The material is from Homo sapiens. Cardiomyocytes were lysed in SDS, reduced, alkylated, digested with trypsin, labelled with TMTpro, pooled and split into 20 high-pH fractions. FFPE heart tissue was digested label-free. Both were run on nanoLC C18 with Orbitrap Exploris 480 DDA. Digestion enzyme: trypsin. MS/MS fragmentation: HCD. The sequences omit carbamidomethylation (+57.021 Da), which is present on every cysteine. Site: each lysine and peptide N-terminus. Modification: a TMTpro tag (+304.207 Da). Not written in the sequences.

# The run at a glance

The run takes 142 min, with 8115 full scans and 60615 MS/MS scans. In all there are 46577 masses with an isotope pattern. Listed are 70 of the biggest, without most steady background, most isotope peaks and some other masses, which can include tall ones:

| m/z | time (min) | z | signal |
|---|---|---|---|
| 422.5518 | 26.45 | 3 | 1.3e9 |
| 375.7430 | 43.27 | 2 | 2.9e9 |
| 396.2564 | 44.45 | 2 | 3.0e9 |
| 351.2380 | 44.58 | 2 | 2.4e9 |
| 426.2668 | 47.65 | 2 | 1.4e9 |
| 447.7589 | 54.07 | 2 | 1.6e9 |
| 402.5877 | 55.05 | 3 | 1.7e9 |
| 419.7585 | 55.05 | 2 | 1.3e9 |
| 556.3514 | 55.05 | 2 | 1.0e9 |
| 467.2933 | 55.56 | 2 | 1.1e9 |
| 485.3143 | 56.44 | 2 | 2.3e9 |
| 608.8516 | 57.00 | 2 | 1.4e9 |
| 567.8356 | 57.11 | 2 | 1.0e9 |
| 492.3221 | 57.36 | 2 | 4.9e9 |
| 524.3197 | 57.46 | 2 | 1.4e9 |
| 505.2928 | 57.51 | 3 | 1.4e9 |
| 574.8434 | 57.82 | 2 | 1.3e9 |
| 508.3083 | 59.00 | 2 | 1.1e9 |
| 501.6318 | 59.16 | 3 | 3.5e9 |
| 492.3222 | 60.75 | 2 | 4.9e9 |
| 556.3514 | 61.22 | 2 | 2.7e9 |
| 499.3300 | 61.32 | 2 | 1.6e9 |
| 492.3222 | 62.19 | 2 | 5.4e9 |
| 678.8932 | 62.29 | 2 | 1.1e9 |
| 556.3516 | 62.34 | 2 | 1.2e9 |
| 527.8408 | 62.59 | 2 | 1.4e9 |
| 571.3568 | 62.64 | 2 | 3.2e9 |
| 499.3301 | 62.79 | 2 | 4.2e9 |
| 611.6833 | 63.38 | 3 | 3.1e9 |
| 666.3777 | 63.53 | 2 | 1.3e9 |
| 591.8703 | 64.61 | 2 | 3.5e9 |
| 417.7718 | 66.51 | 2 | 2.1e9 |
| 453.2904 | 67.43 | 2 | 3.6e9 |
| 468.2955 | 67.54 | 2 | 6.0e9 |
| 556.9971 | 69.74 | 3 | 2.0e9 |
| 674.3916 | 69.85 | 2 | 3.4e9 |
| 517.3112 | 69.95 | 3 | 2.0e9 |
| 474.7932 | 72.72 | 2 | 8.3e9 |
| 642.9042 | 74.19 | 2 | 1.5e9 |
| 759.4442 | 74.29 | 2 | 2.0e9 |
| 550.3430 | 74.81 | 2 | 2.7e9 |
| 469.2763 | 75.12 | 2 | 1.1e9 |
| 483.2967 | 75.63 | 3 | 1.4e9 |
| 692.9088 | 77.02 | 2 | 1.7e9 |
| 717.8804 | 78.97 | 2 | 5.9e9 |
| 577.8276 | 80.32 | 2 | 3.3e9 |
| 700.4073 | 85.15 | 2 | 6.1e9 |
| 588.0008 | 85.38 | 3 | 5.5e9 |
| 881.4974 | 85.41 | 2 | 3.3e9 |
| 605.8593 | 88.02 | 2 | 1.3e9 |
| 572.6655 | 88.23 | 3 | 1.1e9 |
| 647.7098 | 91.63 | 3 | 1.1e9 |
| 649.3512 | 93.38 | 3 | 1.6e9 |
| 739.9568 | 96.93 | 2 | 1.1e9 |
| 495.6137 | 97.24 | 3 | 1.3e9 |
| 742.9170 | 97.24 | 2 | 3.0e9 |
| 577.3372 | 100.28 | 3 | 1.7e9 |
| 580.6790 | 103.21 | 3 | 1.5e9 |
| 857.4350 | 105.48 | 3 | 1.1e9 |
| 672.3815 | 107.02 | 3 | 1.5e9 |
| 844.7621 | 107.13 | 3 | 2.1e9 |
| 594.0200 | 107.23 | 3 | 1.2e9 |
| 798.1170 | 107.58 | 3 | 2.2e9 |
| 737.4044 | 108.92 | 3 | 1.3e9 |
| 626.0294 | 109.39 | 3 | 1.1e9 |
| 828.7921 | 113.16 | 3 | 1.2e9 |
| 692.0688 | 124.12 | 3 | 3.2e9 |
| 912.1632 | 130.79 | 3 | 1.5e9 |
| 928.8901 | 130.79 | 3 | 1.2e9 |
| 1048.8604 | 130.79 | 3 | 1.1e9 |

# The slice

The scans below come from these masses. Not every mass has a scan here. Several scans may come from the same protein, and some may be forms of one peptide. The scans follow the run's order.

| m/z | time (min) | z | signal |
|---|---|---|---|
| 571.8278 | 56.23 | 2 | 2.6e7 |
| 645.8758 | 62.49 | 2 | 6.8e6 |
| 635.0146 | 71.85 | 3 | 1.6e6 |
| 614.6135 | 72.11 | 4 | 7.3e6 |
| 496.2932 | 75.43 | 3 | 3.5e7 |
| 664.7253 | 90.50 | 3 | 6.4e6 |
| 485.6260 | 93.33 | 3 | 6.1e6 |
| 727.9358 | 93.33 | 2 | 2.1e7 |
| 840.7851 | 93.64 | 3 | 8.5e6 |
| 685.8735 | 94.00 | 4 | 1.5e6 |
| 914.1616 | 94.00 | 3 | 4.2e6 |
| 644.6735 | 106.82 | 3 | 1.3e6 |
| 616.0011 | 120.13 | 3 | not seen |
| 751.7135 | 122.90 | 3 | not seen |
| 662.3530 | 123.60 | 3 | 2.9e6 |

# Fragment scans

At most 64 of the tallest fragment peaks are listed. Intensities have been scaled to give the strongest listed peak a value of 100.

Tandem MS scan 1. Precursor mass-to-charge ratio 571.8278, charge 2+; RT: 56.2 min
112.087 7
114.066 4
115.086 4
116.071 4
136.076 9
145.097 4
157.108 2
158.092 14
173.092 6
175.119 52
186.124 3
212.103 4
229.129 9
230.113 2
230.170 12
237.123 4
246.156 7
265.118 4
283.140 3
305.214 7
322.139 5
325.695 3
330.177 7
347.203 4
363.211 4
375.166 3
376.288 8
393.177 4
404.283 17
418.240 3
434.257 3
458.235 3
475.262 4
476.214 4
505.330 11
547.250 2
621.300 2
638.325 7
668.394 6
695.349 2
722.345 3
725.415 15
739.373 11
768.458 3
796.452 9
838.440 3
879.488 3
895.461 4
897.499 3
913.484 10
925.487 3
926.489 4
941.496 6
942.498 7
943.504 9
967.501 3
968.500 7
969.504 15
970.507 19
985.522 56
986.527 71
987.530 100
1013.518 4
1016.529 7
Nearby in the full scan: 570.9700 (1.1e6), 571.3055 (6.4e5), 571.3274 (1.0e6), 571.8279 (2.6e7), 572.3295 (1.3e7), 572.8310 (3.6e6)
Proposed sequence: VTYGATAR
Confidence: near certain
Matched peaks: 112.087 R-17 immonium, 136.076 Y immonium, 157.108 y1-18, 158.092 y1-17, 175.119 y1, 212.103 internal GAT-18, 229.129 y2-17, 230.113 internal GAT, 246.156 y2, 305.214 cleaved tag, 322.139 internal TYG, 330.177 y3-17, 347.203 y3, 376.288 a1, 393.177 internal TYGA, 404.283 b1, 418.240 y4, 458.235 y5-17, 475.262 y5, 505.330 b2, 621.300 y6-17, 638.325 y6, 668.394 b3, 722.345 y7-17, 725.415 b4, 739.373 y7, 768.458 a5, 796.452 b5, 879.488 b6-18, 897.499 b6

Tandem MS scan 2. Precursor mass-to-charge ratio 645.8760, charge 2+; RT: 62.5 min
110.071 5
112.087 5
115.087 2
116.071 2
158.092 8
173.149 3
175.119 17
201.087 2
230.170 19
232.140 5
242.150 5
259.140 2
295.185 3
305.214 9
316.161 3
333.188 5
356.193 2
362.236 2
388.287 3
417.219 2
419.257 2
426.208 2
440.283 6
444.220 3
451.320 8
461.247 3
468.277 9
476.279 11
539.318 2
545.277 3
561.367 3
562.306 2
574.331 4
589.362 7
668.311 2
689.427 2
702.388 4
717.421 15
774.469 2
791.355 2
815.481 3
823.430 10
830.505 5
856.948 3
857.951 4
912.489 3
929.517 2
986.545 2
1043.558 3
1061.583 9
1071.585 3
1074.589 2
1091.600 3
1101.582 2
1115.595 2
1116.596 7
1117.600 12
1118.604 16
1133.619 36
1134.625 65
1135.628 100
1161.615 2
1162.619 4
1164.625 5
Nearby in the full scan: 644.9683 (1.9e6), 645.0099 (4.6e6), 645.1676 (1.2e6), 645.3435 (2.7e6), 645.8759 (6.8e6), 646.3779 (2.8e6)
Proposed sequence: GNLQLQGTR
Confidence: near certain
Matched peaks: 112.087 R-17 immonium, 158.092 y1-17, 175.119 y1, 259.140 y2-17, 305.214 cleaved tag, 316.161 y3-17, 333.188 y3, 356.193 internal NLQ, 362.236 b1, 444.220 y4-17, 461.247 y4, 476.279 b2, 561.367 a3, 574.331 y5, 589.362 b3, 689.427 a4, 702.388 y6, 717.421 b4, 830.505 b5, 912.489 y8-17, 929.517 y8

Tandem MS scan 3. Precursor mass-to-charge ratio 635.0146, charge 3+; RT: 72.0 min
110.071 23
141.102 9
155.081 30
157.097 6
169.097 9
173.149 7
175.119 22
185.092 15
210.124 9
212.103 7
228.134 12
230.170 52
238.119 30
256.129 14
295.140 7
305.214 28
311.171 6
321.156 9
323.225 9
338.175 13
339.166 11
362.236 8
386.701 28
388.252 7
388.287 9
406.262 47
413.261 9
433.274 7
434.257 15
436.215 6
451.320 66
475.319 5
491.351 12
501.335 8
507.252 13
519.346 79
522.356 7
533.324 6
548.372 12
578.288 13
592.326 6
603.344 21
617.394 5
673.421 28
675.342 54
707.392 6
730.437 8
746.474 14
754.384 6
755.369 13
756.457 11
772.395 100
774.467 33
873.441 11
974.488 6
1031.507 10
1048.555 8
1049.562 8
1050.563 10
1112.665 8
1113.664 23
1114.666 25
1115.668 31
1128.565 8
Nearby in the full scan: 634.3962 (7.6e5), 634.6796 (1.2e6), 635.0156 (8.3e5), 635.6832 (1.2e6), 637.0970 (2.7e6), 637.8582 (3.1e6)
Proposed sequence: TLPGTPGTTPPAASSSR at M+1
Confidence: near certain
Matched peaks: 141.102 internal PA-28, 155.081 internal PG, 169.097 internal PA, 175.119 y1, 238.119 internal PGT-18, 256.129 internal PGT, 305.214 cleaved tag, 338.175 y7(2+), 386.701 y8(2+), 406.262 b1, 436.215 y4, 491.351 a2, 501.335 b2-18, 507.252 y5, 519.346 b2, 578.288 y6, 673.421 b4, 675.342 y7, 746.474 a5, 754.384 y8-18, 755.369 y8-17, 756.457 b5-18, 772.395 y8, 774.467 b5, 873.441 y9, 974.488 y10, 1031.507 y11, 1128.565 y12

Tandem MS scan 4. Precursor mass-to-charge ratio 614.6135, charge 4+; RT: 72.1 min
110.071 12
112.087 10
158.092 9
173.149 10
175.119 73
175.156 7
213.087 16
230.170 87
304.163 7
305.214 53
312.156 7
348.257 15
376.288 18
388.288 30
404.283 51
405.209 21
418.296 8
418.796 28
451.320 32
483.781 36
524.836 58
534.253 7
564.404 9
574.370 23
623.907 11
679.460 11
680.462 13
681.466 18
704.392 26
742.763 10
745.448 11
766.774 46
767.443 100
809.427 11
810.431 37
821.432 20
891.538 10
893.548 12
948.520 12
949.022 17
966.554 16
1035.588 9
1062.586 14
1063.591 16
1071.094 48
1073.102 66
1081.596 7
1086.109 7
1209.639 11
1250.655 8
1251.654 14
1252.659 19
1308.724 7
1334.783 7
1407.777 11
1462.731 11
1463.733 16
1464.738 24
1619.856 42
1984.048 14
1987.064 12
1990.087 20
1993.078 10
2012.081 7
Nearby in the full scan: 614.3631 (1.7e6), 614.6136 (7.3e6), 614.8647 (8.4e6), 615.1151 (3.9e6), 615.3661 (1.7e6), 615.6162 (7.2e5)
Proposed sequence: VKPDVVQDKETER
Confidence: near certain
Matched peaks: 112.087 R-17 immonium, 158.092 y1-17, 175.119 y1, 304.163 y2, 305.214 cleaved tag, 312.156 internal PDV, 376.288 a1, 404.283 b1, 405.209 y3, 418.796 b2(2+), 483.781 y5(2+), 524.836 b4(2+), 534.253 y4, 574.370 b5(2+), 623.907 b6(2+), 704.392 y9(2+), 745.448 b8(2+), 810.431 y11(2+), 966.554 y5, 1209.639 y7, 1407.777 y9, 1619.856 y11

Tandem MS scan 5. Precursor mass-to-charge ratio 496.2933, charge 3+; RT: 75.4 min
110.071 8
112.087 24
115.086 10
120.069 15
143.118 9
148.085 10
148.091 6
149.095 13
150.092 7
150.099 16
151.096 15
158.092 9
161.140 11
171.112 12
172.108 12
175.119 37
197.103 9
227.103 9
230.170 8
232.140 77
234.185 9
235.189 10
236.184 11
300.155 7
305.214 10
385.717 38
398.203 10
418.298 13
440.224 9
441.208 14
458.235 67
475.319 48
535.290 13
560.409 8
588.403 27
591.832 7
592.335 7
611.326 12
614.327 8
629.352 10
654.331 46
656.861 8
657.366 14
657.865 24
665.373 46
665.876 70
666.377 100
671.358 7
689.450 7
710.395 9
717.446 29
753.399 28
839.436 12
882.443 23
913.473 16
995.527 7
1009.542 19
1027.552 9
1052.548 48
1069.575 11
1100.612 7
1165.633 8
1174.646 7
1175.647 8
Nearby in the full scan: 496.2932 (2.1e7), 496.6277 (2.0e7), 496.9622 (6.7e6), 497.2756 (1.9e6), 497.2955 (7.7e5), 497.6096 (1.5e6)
Proposed sequence: LGLEVGRPEGR
Confidence: near certain
Matched peaks: 112.087 R-17 immonium, 143.118 internal GL-28, 158.092 y1-17, 171.112 internal GL, 175.119 y1, 227.103 internal PE, 232.140 y2, 300.155 internal GLE, 305.214 cleaved tag, 385.717 y7(2+), 418.298 b1, 440.224 y4-18, 441.208 y4-17, 458.235 y4, 475.319 b2, 535.290 y10(2+), 560.409 a3, 588.403 b3, 654.331 y6-17, 671.358 y6, 689.450 a4, 717.446 b4, 753.399 y7-17, 882.443 y8-17, 995.527 y9-17, 1052.548 y10-17, 1069.575 y10

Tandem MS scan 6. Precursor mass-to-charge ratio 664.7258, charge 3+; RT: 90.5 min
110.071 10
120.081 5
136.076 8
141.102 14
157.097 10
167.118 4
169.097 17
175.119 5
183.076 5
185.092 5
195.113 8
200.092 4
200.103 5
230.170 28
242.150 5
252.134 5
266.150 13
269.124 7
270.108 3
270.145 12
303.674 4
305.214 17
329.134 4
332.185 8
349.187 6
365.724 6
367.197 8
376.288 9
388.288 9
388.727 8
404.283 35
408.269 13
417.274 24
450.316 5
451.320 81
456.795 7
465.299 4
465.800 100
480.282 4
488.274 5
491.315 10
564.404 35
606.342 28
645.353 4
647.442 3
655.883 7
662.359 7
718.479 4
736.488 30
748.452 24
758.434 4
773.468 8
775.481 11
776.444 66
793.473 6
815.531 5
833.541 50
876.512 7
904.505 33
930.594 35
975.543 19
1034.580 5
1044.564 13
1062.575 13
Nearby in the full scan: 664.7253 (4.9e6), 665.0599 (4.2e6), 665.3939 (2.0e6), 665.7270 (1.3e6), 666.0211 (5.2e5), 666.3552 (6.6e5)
Proposed sequence: VSDGLQASPPATLK
Confidence: near certain
Matched peaks: 141.102 internal PA-28, 157.097 internal SP-28, 167.118 internal PP-28, 169.097 internal PA, 185.092 internal SP, 195.113 internal PP, 200.103 internal QA, 242.150 internal LQ, 252.134 internal PAT-18, 266.150 internal PPA, 270.145 internal PAT, 305.214 cleaved tag, 367.197 internal PPAT, 376.288 a1, 404.283 b1, 408.269 y5-18(2+), 417.274 y5(2+), 451.320 y1, 456.795 y6-18(2+), 465.800 y6(2+), 480.282 internal PPATL, 491.315 b2, 564.404 y2, 606.342 b3, 645.353 b4-18, 647.442 y3-18, 718.479 y4-18, 736.488 y4, 748.452 a5, 758.434 b5-18, 776.444 b5, 815.531 y5-18, 833.541 y5, 876.512 a6, 904.505 b6, 930.594 y6, 975.543 b7, 1034.580 a8, 1044.564 b8-18, 1062.575 b8

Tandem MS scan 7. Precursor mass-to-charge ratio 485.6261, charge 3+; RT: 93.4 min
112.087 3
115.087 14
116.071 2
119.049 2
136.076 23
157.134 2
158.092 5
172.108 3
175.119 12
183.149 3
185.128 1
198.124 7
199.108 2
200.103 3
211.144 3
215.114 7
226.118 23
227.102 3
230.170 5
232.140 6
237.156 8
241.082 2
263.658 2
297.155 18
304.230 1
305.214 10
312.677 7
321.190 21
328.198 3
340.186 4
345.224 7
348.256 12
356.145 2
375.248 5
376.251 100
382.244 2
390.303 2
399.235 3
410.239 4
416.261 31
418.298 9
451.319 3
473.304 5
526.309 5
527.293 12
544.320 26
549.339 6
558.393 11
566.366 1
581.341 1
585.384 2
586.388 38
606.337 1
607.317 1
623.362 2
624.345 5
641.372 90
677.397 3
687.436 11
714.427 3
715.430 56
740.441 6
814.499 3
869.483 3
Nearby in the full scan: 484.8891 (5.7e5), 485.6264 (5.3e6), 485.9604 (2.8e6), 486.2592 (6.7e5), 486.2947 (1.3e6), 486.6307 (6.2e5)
Proposed sequence: APLEVPQALGR
Confidence: near certain
Matched peaks: 112.087 R-17 immonium, 157.134 internal AL-28, 158.092 y1-17, 172.108 internal QA-28, 175.119 y1, 183.149 internal PL-28, 185.128 internal AL, 198.124 internal PQ-28, 200.103 internal QA, 211.144 internal PL, 215.114 y2-17, 226.118 internal PQ, 232.140 y2, 297.155 internal PQA, 305.214 cleaved tag, 312.677 y6-17(2+), 321.190 y6(2+), 328.198 y3-17, 340.186 internal PLE, 345.224 y3, 348.256 a1, 376.251 b1, 399.235 y4-17, 410.239 internal PQAL, 416.261 y4, 473.304 b2, 527.293 y5-17, 544.320 y5, 558.393 a3, 586.388 b3, 624.345 y6-17, 641.372 y6, 687.436 a4, 715.430 b4, 740.441 y7, 814.499 b5, 869.483 y8

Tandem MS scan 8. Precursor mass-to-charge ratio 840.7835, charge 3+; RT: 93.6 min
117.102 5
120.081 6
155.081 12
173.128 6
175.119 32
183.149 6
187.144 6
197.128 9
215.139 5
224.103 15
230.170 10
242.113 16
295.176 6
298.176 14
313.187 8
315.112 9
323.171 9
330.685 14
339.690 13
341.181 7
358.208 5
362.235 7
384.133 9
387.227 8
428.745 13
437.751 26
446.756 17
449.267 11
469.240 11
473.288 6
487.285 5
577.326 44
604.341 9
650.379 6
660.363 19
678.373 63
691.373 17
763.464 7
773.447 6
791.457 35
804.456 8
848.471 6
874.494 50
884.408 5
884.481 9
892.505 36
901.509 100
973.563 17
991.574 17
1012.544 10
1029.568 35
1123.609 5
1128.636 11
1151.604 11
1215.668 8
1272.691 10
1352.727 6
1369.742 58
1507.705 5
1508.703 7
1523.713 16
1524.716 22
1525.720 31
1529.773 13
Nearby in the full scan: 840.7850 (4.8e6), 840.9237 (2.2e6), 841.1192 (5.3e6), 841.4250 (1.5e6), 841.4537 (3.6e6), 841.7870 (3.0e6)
Proposed sequence: GSQTLTVCPGSVQPLSSQTLR
Confidence: near certain
Matched peaks: 155.081 internal PG, 175.119 y1, 187.144 internal TL-28, 197.128 internal TL-18, 215.139 internal TL, 224.103 internal PGS-18, 242.113 internal PGS, 298.176 internal PLS, 315.112 internal CPG, 341.181 internal PGSV, 362.235 b1, 449.267 b2, 469.240 internal PGSVQ, 577.326 b3, 604.341 y5, 650.379 a4, 660.363 b4-18, 678.373 b4, 691.373 y6, 763.464 a5, 773.447 b5-18, 791.457 b5, 804.456 y7, 874.494 b6-18, 884.481 y8-17, 892.505 b6, 901.509 y8, 973.563 b7-18, 991.574 b7, 1012.544 y9-17, 1029.568 y9, 1123.609 a8, 1128.636 y10, 1151.604 b8, 1215.668 y11, 1272.691 y12, 1352.727 y13-17, 1369.742 y13, 1529.773 y14

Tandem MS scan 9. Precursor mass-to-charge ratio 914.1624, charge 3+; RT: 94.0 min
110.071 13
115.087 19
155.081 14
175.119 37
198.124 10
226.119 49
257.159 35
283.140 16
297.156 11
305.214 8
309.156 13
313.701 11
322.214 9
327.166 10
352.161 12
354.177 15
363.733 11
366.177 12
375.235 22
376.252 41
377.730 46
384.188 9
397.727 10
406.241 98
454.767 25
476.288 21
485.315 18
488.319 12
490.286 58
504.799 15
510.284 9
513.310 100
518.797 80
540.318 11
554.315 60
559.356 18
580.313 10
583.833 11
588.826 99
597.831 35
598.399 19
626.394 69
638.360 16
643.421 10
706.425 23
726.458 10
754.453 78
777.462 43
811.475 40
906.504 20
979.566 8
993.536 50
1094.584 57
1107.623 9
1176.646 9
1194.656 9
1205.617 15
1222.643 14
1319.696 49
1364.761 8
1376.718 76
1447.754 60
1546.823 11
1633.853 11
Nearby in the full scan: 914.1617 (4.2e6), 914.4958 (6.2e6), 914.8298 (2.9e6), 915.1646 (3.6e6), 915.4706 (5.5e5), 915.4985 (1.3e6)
Proposed sequence: AHLQGPAGASVAGPQTSEAFAITVR
Confidence: near certain
Matched peaks: 110.071 H immonium, 155.081 internal GP, 175.119 y1, 198.124 internal PQ-28, 226.119 internal PQ, 257.159 b2(2+), 283.140 internal QGP, 297.156 internal PAGA, 305.214 cleaved tag, 309.156 internal PQT-18, 313.701 b3(2+), 327.166 internal PQT, 354.177 internal QGPA, 375.235 y3, 376.252 b1, 377.730 b4(2+), 384.188 internal GPQT, 397.727 b5-17(2+), 406.241 b5(2+), 454.767 b6(2+), 485.315 a2, 488.319 y4, 490.286 b7(2+), 510.284 b8-17(2+), 513.310 b2, 518.797 b8(2+), 554.315 b9(2+), 559.356 y5, 588.826 b10-18(2+), 597.831 b10(2+), 598.399 a3, 626.394 b3, 638.360 b11-18(2+), 706.425 y6, 726.458 a4, 754.453 b4, 777.462 y7, 811.475 b5, 906.504 y8, 979.566 b7, 993.536 y9, 1094.584 y10, 1107.623 b9, 1176.646 b10-18, 1194.656 b10, 1205.617 y11-17, 1222.643 y11, 1319.696 y12, 1364.761 b12, 1376.718 y13, 1447.754 y14, 1546.823 y15, 1633.853 y16

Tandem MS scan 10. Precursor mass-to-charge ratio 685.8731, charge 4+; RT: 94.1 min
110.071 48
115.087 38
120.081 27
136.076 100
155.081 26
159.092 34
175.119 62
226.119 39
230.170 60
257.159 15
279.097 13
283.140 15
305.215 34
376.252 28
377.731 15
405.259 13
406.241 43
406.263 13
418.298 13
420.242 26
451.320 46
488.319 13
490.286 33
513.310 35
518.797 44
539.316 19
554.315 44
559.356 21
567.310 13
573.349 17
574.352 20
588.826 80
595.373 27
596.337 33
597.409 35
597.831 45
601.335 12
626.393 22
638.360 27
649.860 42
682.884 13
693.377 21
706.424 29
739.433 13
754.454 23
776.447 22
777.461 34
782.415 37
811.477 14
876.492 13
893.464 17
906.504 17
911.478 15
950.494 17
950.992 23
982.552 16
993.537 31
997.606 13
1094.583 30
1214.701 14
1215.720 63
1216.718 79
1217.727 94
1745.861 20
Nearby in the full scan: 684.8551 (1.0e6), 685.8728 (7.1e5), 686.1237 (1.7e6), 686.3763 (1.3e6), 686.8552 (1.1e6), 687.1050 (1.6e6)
Same neutral mass as scan 9, at another charge and at about the same time. Recurring here: that scan's y1, y4, y5, y6, y7, y8, y9 and y10.
Proposed sequence: AHLQGPAGASVAGPQTSEAFAITVR
Confidence: near certain
Matched peaks: 110.071 H immonium, 120.081 F immonium, 155.081 internal GP, 175.119 y1, 226.119 internal PQ, 257.159 b2(2+), 283.140 internal QGP, 305.215 cleaved tag, 376.252 b1, 377.731 b4(2+), 406.241 b5(2+), 488.319 y4, 490.286 b7(2+), 513.310 b2, 518.797 b8(2+), 554.315 b9(2+), 559.356 y5, 588.826 b10-18(2+), 597.831 b10(2+), 626.393 b3, 638.360 b11-18(2+), 682.884 b12(2+), 706.424 y6, 754.454 b4, 777.461 y7, 811.477 b5, 906.504 y8, 993.537 y9, 1094.583 y10

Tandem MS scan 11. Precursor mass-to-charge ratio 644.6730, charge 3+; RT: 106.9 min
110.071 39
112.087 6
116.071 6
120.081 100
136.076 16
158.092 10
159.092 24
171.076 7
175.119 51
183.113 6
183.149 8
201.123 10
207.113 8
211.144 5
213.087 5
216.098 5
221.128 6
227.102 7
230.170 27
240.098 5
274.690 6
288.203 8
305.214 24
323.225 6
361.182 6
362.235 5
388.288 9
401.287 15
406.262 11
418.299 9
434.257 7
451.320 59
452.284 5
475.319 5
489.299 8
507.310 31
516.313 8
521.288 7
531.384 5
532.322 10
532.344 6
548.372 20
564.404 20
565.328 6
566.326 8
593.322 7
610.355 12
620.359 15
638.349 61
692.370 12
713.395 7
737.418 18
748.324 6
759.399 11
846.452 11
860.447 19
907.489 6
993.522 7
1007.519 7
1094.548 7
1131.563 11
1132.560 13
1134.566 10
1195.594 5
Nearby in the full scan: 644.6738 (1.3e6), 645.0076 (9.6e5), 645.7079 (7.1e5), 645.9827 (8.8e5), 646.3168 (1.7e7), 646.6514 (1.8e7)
Proposed sequence: TTMVTSFTNEDLLR
Confidence: near certain
Matched peaks: 112.087 R-17 immonium, 120.081 F immonium, 158.092 y1-17, 175.119 y1, 183.113 internal VT-18, 201.123 internal VT, 216.098 internal TN, 288.203 y2, 305.214 cleaved tag, 401.287 y3, 406.262 b1, 489.299 b2-18, 507.310 b2, 516.313 y4, 610.355 a3, 638.349 b3, 737.418 b4, 759.399 y6, 860.447 y7, 907.489 b6-18, 1007.519 y8, 1094.548 y9, 1195.594 y10

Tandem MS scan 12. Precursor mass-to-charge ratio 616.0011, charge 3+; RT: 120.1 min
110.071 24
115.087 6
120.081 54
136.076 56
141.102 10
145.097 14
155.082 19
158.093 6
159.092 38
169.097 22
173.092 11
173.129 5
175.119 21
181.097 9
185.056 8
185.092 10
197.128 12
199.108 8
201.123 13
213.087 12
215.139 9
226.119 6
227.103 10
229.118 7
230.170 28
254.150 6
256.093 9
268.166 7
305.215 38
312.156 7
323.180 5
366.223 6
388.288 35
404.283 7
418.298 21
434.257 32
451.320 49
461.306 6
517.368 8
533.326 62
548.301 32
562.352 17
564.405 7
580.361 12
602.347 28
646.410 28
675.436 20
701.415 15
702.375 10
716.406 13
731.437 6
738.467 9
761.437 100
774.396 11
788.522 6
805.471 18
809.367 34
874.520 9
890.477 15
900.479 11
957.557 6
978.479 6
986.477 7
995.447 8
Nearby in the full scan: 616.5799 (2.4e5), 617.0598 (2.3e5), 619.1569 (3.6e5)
Proposed sequence: EMEDWISSLK
Confidence: near certain
Matched peaks: 159.092 W immonium, 305.215 cleaved tag, 434.257 b1, 451.320 y1, 564.405 y2, 738.467 y4, 809.367 b4, 995.447 b5

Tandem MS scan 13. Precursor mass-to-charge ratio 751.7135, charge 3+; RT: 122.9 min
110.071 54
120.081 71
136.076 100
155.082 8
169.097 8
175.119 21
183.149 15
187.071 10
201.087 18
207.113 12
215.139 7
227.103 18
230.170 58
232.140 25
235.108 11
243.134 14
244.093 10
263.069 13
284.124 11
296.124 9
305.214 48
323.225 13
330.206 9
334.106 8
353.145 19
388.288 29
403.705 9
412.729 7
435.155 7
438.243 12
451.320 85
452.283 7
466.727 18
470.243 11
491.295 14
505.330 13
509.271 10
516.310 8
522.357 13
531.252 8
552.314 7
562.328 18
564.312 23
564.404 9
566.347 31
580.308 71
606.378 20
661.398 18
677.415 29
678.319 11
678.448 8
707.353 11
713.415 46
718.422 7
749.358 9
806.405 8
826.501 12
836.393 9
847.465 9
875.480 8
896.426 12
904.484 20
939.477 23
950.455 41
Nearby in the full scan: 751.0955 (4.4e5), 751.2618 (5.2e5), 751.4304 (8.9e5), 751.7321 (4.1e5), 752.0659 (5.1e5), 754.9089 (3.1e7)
Proposed sequence: WAVGEGPLNEFAFSPDGR
Confidence: near certain
Matched peaks: 120.081 F immonium, 175.119 y1, 232.140 y2, 305.214 cleaved tag, 491.295 b1, 531.252 y5, 562.328 b2, 661.398 b3, 678.319 y6, 718.422 b4, 749.358 y7, 847.465 b5, 896.426 y8, 904.484 b6
Probable co-eluting peptide: M(+15.99)GAPESGLAEYLFDK (3+), giving 451.320 y1, 509.271 b2, 566.347 y2, 580.308 b3, 713.415 y3, 806.405 b5, 826.501 y4, 950.455 b7

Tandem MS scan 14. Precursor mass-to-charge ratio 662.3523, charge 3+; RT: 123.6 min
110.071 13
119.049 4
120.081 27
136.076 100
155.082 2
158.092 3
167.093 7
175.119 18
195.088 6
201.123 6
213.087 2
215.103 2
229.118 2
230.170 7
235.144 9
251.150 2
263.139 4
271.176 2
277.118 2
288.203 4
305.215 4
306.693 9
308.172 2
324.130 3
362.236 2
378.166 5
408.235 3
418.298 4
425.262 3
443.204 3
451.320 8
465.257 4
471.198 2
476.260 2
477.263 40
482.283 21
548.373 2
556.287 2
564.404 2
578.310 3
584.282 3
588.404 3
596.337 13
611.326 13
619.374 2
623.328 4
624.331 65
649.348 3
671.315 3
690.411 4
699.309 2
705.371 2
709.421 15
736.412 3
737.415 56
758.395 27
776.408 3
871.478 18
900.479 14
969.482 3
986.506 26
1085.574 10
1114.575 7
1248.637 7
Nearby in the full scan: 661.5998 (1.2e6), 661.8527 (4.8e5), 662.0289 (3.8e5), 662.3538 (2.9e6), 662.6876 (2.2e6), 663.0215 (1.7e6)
Proposed sequence: GDFIYVDIFEGHLR
Confidence: near certain
Matched peaks: 110.071 H immonium, 120.081 F immonium, 136.076 Y immonium, 158.092 y1-17, 167.093 internal GH-28, 175.119 y1, 195.088 internal GH, 201.123 internal DI-28, 215.103 internal VD, 229.118 internal DI, 235.144 internal YV-28, 251.150 internal HL, 263.139 internal YV, 271.176 y2-17, 277.118 internal FE, 288.203 y2, 305.215 cleaved tag, 308.172 internal GHL, 324.130 internal EGH, 362.236 b1, 378.166 internal YVD, 408.235 y3-17, 425.262 y3, 465.257 y4-17, 471.198 internal FEGH, 477.263 b2, 482.283 y4, 596.337 a3, 611.326 y5, 624.331 b3, 709.421 a4, 737.415 b4, 758.395 y6, 871.478 y7, 900.479 b5, 969.482 y8-17, 986.506 y8, 1085.574 y9, 1114.575 b7, 1248.637 y10

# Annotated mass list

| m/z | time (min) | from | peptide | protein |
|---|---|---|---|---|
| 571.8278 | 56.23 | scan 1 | VTYGATAR | CSPG4 |
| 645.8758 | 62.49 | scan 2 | GNLQLQGTR | CSPG4 |
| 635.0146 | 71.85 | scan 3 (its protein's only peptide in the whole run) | TLPGTPGTTPPAASSSR at M+1 | DMWD (rests on one peptide) |
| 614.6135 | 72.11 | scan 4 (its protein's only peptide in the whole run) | VKPDVVQDKETER | RRP15 (rests on one peptide) |
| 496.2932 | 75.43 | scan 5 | LGLEVGRPEGR | CSPG4 |
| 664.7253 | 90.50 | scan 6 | VSDGLQASPPATLK | CSPG4 |
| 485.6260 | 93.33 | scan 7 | APLEVPQALGR | CSPG4 |
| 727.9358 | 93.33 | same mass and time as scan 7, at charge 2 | APLEVPQALGR | CSPG4 |
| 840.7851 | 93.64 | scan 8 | GSQTLTVCPGSVQPLSSQTLR | CSPG4 |
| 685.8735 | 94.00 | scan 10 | AHLQGPAGASVAGPQTSEAFAITVR | CSPG4 |
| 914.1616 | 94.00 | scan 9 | AHLQGPAGASVAGPQTSEAFAITVR | CSPG4 |
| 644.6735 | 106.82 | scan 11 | TTMVTSFTNEDLLR | CSPG4 |
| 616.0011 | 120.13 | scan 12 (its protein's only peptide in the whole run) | EMEDWISSLK | DGKH (rests on one peptide) |
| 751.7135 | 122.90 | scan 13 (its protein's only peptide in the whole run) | WAVGEGPLNEFAFSPDGR | DMWD (rests on one peptide) |
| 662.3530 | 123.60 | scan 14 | GDFIYVDIFEGHLR | CSPG4 |

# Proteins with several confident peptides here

- Scans 1, 2, 5, 6, 7, 8, 9, 10, 11 and 14: 9 peptides of Chondroitin sulfate proteoglycan 4 (CSPG4, Q6UVK1). These scans cover residues 248-261, 642-655, 832-840, 857-864, 954-967, 1586-1606, 1802-1826, 1948-1958 and 2123-2133 of its 2322 residues.
- Scans 3 and 13: 2 peptides of Dystrophia myotonica WD repeat-containing protein (DMWD, Q09019). These scans cover residues 280-297 and 461-477 of its 674 residues.